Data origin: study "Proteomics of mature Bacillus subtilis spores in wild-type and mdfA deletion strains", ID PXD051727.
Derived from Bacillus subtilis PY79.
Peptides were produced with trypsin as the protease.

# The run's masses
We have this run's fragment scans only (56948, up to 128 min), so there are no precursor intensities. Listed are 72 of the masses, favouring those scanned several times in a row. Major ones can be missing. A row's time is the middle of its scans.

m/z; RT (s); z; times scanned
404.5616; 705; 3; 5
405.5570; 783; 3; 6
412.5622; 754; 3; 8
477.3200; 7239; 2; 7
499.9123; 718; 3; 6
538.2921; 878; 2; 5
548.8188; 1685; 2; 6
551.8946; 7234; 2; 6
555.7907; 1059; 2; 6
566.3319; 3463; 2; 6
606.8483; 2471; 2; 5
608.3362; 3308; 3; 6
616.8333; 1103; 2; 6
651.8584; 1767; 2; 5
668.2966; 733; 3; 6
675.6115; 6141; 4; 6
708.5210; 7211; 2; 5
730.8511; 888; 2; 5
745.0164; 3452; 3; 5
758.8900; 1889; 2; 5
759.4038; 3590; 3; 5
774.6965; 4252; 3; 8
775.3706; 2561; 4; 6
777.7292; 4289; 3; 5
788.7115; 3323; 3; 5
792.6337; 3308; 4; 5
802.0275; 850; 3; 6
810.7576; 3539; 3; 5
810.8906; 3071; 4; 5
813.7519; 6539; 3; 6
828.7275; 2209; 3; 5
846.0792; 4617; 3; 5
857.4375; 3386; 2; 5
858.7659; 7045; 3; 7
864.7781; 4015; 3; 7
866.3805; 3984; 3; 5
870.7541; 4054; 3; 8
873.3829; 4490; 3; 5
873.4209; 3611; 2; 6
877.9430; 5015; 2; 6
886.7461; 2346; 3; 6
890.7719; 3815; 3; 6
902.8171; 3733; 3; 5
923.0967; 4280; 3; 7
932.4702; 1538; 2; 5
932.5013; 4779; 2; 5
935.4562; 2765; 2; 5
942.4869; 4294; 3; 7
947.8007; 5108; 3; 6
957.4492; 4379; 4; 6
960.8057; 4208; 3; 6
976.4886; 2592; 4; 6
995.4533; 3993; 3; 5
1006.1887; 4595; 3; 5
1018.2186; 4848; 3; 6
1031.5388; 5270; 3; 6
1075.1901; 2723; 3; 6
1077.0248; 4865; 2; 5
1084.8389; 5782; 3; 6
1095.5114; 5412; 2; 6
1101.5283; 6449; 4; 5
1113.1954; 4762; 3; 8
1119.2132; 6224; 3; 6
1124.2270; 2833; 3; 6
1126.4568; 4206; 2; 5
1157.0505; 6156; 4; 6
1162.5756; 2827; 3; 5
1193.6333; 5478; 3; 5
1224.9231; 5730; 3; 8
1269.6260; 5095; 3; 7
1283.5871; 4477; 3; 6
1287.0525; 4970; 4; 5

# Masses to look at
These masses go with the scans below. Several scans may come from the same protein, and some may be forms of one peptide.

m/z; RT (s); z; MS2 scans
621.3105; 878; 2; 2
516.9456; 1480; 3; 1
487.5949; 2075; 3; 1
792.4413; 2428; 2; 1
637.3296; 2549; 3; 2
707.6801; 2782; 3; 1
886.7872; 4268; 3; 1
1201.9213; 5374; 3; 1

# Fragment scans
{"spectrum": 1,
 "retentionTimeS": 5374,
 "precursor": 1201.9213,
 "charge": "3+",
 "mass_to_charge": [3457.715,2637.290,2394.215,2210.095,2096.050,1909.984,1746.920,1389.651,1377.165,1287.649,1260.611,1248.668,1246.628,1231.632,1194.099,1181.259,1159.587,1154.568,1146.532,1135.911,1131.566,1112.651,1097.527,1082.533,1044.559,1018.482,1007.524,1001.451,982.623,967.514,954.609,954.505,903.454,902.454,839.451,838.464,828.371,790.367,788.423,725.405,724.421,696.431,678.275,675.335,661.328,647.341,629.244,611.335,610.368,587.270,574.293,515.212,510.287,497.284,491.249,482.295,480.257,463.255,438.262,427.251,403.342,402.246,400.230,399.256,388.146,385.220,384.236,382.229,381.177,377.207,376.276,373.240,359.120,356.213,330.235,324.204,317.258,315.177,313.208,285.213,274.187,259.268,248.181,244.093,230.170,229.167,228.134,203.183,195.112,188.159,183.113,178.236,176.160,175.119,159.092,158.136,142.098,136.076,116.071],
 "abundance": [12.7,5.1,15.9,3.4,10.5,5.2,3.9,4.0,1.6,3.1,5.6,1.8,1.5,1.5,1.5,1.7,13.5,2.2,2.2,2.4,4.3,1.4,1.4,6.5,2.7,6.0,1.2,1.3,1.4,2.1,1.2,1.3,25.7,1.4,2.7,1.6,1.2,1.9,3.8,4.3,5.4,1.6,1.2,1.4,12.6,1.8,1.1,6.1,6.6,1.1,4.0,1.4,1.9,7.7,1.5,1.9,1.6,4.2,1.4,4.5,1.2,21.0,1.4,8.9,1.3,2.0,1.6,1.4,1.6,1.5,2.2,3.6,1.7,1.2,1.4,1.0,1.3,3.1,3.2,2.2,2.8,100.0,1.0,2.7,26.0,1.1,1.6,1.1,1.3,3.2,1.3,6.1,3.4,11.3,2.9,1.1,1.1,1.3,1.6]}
Explained peaks: imm. Y = 136.076, imm. W = 159.092, y1 = 175.119, tag ion = 230.170, y2 = 274.187, int NED = 359.120, b1 = 377.207, y3-H2O = 384.236, y3-NH3 = 385.220, int SGDQ = 388.146, y3 = 402.246, b2-CH4SO = 427.251, a2 = 463.255, b2 = 491.249, y5 = 574.293, y6 = 661.328, b4-CH4SO = 675.335, b5-CH4SO = 788.423, y7 = 790.367, y8 = 903.454, y9-NH3 = 1001.451, y9 = 1018.482, y10 = 1131.566, b8-CH4SO = 1146.532, y11 = 1260.611, y12 = 1389.651, y13 = 1746.920, y14 = 1909.984, y15 = 2096.050, y16 = 2210.095, y18 = 2394.215, b18-CH4SO = 2637.290
ID: (+229.16)-M(+15.99)NM(+15.99)TINEDALNWYK(+229.16)EELDLESGDQVR, 0.99
Protein: Pyruvate dehydrogenase inhibitor (pdhI, Q45063)

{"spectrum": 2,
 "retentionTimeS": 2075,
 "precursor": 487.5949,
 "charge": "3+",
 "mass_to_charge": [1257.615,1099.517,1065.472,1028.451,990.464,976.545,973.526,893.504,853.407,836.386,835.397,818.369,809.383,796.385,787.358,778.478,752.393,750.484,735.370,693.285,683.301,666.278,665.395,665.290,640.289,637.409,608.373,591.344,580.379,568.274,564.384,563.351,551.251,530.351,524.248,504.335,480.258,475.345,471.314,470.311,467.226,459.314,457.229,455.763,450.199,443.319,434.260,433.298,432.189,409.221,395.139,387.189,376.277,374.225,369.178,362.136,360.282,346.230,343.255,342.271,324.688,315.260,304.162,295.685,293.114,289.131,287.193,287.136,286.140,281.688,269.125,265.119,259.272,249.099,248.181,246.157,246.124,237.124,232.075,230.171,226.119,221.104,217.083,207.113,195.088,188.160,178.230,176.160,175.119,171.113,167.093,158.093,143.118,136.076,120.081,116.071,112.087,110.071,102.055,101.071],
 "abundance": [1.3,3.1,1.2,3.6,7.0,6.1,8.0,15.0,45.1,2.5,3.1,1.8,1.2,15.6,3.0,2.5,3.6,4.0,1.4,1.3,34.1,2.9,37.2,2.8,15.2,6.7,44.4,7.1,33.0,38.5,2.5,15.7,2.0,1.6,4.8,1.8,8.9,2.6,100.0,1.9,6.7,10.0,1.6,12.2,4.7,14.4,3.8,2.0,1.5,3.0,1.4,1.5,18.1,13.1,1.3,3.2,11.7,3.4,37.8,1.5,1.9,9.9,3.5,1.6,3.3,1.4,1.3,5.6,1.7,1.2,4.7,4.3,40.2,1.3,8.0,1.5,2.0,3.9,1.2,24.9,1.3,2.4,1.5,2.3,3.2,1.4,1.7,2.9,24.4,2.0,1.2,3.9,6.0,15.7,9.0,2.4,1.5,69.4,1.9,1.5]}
Explained peaks: imm. Q = 101.071, imm. E = 102.055, imm. H = 110.071, imm. R-NH3 = 112.087, imm. Y = 136.076, int GL-CO = 143.118, y1-NH3 = 158.093, int HG-CO = 167.093, int GL = 171.113, y1 = 175.119, int HG = 195.088, int DT = 217.083, tag ion = 230.171, int TY-CO = 237.124, int TY = 265.119, int GLD = 286.140, y2-NH3 = 287.136, int YE = 293.114, b3-H2O++ = 295.685, y2 = 304.162, a1 = 315.260, b4-NH3++ = 324.688, b1 = 343.255, int GLDT = 387.189, a2 = 443.319, y3-NH3 = 450.199, y3 = 467.226, b2 = 471.314, y4-NH3 = 551.251, y4 = 568.274, a3 = 580.379, b3-NH3 = 591.344, b3 = 608.373, y5-H2O = 665.290, b4 = 665.395, y5-NH3 = 666.278, y5 = 683.301, a5 = 750.484, b5 = 778.478, y6 = 796.385, y7-H2O = 835.397, y7-NH3 = 836.386, y7 = 853.407, b6 = 893.504, b7-H2O = 976.545, y8 = 990.464
ID: (+229.16)-LQHGLDTYER, 0.99
Protein: Chromosome partition protein Smc (smc, P51834)

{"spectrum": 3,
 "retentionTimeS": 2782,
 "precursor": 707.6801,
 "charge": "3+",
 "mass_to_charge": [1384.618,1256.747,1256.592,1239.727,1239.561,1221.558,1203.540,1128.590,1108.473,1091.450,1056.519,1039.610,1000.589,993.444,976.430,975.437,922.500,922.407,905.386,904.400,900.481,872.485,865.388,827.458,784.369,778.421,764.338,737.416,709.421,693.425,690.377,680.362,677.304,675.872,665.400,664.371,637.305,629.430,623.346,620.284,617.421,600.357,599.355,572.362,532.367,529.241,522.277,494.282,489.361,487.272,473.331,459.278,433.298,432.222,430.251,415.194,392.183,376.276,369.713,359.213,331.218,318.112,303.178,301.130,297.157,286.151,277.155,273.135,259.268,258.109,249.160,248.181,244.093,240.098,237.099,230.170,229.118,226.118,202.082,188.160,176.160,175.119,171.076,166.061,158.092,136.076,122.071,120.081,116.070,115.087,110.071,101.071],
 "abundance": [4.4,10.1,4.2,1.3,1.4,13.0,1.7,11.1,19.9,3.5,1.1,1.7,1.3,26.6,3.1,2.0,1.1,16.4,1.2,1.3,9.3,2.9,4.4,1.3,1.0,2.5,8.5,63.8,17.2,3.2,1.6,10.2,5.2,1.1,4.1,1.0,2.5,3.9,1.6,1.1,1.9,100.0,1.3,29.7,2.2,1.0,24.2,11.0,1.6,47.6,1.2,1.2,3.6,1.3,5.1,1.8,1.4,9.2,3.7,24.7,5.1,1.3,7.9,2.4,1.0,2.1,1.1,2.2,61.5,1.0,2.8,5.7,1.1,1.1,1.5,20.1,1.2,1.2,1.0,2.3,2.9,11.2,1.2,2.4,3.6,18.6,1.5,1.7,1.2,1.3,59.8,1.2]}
Explained peaks: imm. H = 110.071, imm. Y = 136.076, y1-NH3 = 158.092, y1 = 175.119, int SGG = 202.082, int LD = 229.118, tag ion = 230.170, int EGA-H2O = 240.098, int DAG = 244.093, int YL-CO = 249.160, int EGA = 258.109, int HY-CO = 273.135, int YL = 277.155, y3-NH3 = 286.151, int HY = 301.130, y3 = 303.178, int GME = 318.112, a1 = 331.218, b1 = 359.213, int YLD = 392.183, y4-NH3 = 415.194, b2 = 430.251, y4 = 432.222, a3 = 459.278, b3 = 487.272, int HYLD = 529.241, a4 = 572.362, b4 = 600.357, y6 = 620.284, y7 = 677.304, a5 = 709.421, b5 = 737.416, y8 = 764.338, y9 = 865.388, a6 = 872.485, b6 = 900.481, y10-H2O = 904.400, y10-NH3 = 905.386, y10 = 922.407, y11-H2O = 975.437, y11 = 993.444, y12-NH3 = 1091.450, y12 = 1108.473, b8 = 1128.590, y13-H2O = 1203.540, y13 = 1221.558, y14 = 1384.618
ID: (+229.16)-EAGIHYLDAGTSGGMEGAR, 0.99
Protein: Putative 6-phosphogluconate dehydrogenase YqeC (yqeC, P54448)

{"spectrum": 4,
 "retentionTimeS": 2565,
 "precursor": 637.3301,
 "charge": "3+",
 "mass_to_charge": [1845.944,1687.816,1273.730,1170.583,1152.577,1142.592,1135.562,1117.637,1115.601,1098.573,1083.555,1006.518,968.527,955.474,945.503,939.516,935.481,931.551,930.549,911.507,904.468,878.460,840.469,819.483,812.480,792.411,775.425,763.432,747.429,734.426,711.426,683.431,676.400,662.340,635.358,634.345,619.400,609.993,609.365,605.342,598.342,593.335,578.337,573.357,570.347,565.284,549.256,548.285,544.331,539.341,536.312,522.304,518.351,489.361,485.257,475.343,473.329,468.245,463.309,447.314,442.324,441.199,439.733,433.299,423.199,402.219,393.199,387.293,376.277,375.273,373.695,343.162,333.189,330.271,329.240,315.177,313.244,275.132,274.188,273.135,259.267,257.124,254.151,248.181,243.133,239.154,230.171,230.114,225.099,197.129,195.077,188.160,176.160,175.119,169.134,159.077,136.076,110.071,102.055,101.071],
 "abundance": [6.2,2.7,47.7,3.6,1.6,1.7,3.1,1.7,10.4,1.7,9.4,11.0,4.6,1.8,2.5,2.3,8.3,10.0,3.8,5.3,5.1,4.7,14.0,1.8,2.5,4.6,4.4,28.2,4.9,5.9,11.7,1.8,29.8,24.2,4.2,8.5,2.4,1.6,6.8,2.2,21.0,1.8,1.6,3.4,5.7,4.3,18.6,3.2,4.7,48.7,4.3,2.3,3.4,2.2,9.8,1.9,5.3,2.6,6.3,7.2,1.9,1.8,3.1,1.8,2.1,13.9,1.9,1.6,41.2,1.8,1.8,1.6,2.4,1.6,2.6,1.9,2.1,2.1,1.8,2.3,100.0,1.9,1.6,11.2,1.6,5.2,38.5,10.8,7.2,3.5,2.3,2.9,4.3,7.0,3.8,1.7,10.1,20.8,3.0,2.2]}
Explained peaks: imm. E = 102.055, imm. H = 110.071, imm. Y = 136.076, tag ion = 230.171, y1 = 376.277, b2 = 402.219, y5++ = 439.733, y6++ = 468.245, b3-CH4SO = 485.257, y2 = 539.341, b3 = 549.256, b4-CH4SO = 598.342, a4 = 634.345, b4 = 662.340, y3 = 676.400, b5-CH4SO = 711.426, a5 = 747.429, y4 = 763.432, b5 = 775.425, b6-CH4SO = 840.469, y5 = 878.460, b6 = 904.468, b7-CH4SO = 911.507, y6 = 935.481, b8-CH4SO = 968.527, y7 = 1006.518, b9-CH4SO = 1083.555, y8 = 1135.562, b10-CH4SO = 1170.583
ID: (+229.16)-GDM(+15.99)IIEAGN(+0.98)SHYK(+229.16), 0.99
Protein: Putative 6-phosphogluconate dehydrogenase YqeC (yqeC, P54448)

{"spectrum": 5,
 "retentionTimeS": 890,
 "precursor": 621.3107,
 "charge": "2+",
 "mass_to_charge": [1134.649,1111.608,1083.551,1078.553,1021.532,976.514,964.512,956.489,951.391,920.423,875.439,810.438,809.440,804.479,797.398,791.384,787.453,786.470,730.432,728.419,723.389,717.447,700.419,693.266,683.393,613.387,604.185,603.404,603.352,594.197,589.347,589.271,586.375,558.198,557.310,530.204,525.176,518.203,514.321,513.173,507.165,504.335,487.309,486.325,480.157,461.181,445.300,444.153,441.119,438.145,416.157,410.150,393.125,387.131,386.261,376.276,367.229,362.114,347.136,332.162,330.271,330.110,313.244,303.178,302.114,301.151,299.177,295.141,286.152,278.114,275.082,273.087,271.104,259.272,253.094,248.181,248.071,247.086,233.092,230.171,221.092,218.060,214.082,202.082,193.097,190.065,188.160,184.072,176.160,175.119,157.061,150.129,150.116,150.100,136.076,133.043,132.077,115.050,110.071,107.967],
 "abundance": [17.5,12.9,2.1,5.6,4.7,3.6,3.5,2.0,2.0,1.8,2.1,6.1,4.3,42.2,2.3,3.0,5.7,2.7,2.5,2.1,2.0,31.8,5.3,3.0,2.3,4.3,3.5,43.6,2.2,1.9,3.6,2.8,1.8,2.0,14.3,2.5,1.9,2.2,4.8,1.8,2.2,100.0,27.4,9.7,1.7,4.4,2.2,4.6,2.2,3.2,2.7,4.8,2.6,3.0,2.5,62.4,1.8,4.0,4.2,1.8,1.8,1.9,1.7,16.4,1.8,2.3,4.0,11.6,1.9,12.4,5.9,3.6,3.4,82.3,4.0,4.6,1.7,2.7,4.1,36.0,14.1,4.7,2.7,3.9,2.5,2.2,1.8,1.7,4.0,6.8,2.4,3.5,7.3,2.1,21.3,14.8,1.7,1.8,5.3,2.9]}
Explained peaks: int GG = 115.050, imm. C(cam) = 133.043, imm. Y = 136.076, int SN-H2O = 184.072, int GC(+57.02)-CO = 190.065, a2 = 193.097, int SN = 202.082, int GC(+57.02) = 218.060, b2 = 221.092, tag ion = 230.171, int C(+57.02)S = 248.071, int GGC(+57.02) = 275.082, b3 = 278.114, int SNV = 301.151, int C(+57.02)SN = 362.114, y1 = 376.276, a4 = 410.150, b4 = 438.145, int C(+57.02)SNV = 461.181, y2-H2O = 486.325, y2-NH3 = 487.309, y2 = 504.335, b5-H2O = 507.165, b5 = 525.176, y3-NH3 = 586.375, y3 = 603.404, y4-NH3 = 700.419, y4 = 717.447, y5-H2O = 786.470, y5-NH3 = 787.453, y5 = 804.479, y6 = 964.512, y7 = 1021.532, y8 = 1078.553
ID: YGGC(+57.02)SNVQK(+229.16), 0.99
Protein: Pyruvate dehydrogenase inhibitor (pdhI, Q45063)

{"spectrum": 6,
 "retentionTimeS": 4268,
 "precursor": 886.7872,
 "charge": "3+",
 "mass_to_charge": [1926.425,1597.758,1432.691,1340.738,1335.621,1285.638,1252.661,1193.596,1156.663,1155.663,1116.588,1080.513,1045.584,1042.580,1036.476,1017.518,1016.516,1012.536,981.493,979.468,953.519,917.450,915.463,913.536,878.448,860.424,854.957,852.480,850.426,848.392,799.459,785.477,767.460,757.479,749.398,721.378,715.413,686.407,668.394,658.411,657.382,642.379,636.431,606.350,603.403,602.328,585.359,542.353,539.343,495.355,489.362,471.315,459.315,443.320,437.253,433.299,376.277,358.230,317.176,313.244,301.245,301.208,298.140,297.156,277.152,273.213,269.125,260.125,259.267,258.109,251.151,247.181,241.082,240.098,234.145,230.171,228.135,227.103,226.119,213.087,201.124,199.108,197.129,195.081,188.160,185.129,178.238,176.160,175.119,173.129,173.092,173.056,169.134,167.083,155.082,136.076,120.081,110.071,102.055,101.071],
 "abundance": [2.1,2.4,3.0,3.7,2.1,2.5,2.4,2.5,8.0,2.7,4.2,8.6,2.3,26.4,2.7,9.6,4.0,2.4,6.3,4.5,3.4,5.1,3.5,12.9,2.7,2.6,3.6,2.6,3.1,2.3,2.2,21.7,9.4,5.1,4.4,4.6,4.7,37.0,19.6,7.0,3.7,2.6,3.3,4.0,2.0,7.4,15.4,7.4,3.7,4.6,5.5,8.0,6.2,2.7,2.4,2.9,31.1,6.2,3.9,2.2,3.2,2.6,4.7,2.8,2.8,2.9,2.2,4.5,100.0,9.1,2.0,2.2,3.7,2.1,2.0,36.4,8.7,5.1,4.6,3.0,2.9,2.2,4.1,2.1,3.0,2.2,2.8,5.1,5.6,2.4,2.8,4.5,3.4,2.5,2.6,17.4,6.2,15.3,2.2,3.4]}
Explained peaks: imm. E = 102.055, imm. H = 110.071, imm. F = 120.081, imm. Y = 136.076, tag ion = 230.171, y1 = 376.277, y2 = 489.362, y3 = 636.431, b6 = 860.424, b7 = 917.450, b8 = 1080.513, b9 = 1193.596
ID: (+229.16)-DTAVEN(+0.98)GYLYAGEAGSGHFLK(+229.16), 0.70
Protein: Putative 6-phosphogluconate dehydrogenase YqeC (yqeC, P54448), if the peptide is right

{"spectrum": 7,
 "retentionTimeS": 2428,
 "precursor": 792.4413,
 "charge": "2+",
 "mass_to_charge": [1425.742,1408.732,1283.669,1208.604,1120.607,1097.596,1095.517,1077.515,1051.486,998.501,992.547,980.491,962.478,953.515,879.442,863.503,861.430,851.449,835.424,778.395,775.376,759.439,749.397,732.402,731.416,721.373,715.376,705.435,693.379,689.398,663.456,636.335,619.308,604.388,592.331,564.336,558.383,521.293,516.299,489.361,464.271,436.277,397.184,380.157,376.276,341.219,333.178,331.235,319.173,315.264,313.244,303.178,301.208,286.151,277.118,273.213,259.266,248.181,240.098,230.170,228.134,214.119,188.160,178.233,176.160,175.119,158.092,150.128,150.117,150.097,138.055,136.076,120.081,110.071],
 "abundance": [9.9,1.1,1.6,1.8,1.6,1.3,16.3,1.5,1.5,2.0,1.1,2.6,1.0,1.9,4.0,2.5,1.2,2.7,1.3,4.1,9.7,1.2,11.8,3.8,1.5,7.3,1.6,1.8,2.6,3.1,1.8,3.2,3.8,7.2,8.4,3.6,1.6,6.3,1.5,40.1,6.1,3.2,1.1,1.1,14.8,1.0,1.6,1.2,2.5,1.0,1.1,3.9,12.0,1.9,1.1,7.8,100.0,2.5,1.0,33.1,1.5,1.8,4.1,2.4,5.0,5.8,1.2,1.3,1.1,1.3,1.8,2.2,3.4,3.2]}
Explained peaks: imm. Y = 136.076, tag ion = 230.170, a1 = 273.213, b1 = 301.208, y1 = 376.276, a2 = 436.277, b2 = 464.271, y2 = 489.361, b3 = 521.293, a4 = 564.336, b4 = 592.331, y3 = 604.388, a5 = 693.379, y4 = 705.435, b5 = 721.373, b6 = 778.395, a7 = 851.449, b7-H2O = 861.430, y6 = 863.503, b7 = 879.442, b8-H2O = 962.478, b8 = 980.491, y7 = 992.547, b9-H2O = 1077.515, b9 = 1095.517, y9 = 1120.607, b10 = 1208.604, y10 = 1283.669
ID: (+229.16)-AYGAEGTTN(+0.98)LK(+229.16), 0.99
Protein: Putative 6-phosphogluconate dehydrogenase YqeC (yqeC, P54448)

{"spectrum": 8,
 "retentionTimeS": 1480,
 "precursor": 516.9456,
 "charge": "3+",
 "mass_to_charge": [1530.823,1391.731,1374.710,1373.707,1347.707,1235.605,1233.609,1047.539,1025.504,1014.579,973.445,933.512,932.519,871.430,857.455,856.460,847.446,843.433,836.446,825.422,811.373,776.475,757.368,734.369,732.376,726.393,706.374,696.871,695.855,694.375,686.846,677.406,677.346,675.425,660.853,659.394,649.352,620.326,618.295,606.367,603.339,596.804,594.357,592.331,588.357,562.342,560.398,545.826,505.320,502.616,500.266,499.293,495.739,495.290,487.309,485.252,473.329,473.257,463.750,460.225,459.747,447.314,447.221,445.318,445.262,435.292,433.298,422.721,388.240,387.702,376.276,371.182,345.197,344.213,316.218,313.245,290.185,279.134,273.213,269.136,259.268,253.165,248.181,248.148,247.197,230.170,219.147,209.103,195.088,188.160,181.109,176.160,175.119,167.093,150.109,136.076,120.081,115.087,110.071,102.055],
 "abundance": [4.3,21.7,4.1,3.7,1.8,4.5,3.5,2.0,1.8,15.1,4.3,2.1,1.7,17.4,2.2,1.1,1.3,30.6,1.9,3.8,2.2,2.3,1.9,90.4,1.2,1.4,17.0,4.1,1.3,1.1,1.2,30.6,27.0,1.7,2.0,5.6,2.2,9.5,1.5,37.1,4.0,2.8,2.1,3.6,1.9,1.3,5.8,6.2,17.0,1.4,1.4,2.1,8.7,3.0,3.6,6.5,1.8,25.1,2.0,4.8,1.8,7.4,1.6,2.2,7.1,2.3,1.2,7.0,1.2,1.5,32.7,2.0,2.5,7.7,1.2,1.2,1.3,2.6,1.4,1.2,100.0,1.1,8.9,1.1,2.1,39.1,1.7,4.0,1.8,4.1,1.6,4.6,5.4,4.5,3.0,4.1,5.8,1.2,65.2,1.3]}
Explained peaks: imm. E = 102.055, imm. H = 110.071, imm. F = 120.081, int GH-CO = 167.093, int HA-CO = 181.109, int GH = 195.088, int HA = 209.103, tag ion = 230.170, y2++ = 253.165, a1 = 316.218, b1 = 344.213, y1 = 376.276, a2 = 445.262, b2 = 473.257, y2-H2O = 487.309, y2 = 505.320, y3-H2O = 588.357, a3 = 592.331, y3 = 606.367, b3 = 620.326, a4 = 649.352, y4-H2O = 659.394, b4 = 677.346, y4 = 677.406, a5 = 706.374, b5 = 734.369, a6 = 843.433, b6 = 871.430, b8-H2O = 1025.504
ID: (+229.16)-NEFGGHATEK(+229.16) with an M+1 precursor, 0.99
Protein: Putative 6-phosphogluconate dehydrogenase YqeC (yqeC, P54448)

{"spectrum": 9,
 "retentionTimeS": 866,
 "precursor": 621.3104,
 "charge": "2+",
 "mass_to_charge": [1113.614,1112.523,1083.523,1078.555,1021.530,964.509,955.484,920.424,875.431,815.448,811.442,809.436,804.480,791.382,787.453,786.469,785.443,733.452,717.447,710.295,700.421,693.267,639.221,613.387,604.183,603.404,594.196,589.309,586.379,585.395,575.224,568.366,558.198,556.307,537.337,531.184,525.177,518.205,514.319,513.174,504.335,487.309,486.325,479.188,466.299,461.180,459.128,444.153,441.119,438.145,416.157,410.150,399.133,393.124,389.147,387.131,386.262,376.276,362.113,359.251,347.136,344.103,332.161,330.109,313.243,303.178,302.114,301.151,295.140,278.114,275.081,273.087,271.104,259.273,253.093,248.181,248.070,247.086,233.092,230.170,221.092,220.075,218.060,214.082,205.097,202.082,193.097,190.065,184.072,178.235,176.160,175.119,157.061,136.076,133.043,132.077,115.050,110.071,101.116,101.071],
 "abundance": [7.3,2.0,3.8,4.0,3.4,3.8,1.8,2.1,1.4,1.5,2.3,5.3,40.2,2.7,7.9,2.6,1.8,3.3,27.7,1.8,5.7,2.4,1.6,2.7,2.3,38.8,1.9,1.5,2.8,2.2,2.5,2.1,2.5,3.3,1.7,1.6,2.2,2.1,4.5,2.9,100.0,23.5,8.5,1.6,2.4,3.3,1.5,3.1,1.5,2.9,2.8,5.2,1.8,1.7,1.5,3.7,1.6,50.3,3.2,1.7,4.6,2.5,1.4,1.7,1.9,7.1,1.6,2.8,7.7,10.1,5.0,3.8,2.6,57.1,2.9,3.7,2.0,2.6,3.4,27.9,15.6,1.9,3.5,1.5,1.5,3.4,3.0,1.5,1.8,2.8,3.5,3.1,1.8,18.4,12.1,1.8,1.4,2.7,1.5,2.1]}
Same precursor as scan 5 and at about the same time. Recurring here: scan 5's y1, y2, y3, y4, y5, y6, y7 and y8.
Explained peaks: imm. Q = 101.071, int GG = 115.050, imm. C(cam) = 133.043, imm. Y = 136.076, int SN-H2O = 184.072, int GC(+57.02)-CO = 190.065, a2 = 193.097, int SN = 202.082, int GC(+57.02) = 218.060, int C(+57.02)S-CO = 220.075, b2 = 221.092, tag ion = 230.170, int C(+57.02)S = 248.070, int GGC(+57.02) = 275.081, b3 = 278.114, int SNV = 301.151, int C(+57.02)SN-H2O = 344.103, y1-NH3 = 359.251, int C(+57.02)SN = 362.113, y1 = 376.276, a4 = 410.150, b4 = 438.145, int C(+57.02)SNV = 461.180, y2-H2O = 486.325, y2-NH3 = 487.309, y2 = 504.335, b5 = 525.177, y3-H2O = 585.395, y3-NH3 = 586.379, y3 = 603.404, b6 = 639.221, y4-NH3 = 700.421, y4 = 717.447, y5-H2O = 786.469, y5-NH3 = 787.453, y5 = 804.480, y6 = 964.509, y7 = 1021.530, y8 = 1078.555
ID: YGGC(+57.02)SNVQK(+229.16), 0.99
Protein: Pyruvate dehydrogenase inhibitor (pdhI, Q45063)

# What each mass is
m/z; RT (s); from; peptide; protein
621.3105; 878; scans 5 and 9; YGGC(+57.02)SNVQK(+229.16); pdhI
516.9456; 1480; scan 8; (+229.16)-NEFGGHATEK(+229.16) with an M+1 precursor; yqeC
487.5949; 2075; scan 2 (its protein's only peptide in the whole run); (+229.16)-LQHGLDTYER; smc (rests on one peptide)
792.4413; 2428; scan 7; (+229.16)-AYGAEGTTN(+0.98)LK(+229.16); yqeC
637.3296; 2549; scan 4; (+229.16)-GDM(+15.99)IIEAGN(+0.98)SHYK(+229.16); yqeC
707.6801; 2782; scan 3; (+229.16)-EAGIHYLDAGTSGGMEGAR; yqeC
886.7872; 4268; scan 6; (+229.16)-DTAVEN(+0.98)GYLYAGEAGSGHFLK(+229.16) (uncertain); yqeC, if the peptide is right
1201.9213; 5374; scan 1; (+229.16)-M(+15.99)NM(+15.99)TINEDALNWYK(+229.16)EELDLESGDQVR; pdhI

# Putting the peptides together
- Scans 1, 5 and 9: 2 peptides of Pyruvate dehydrogenase inhibitor (pdhI, Q45063). These scans cover residues 1-26 and 31-39 of its 95 residues.
- Scans 3, 4, 7 and 8: 4 peptides of Putative 6-phosphogluconate dehydrogenase YqeC (yqeC, P54448). These scans cover residues 41-51, 86-98, 109-127 and 287-296 of its 297 residues. Scan 6 may belong here too.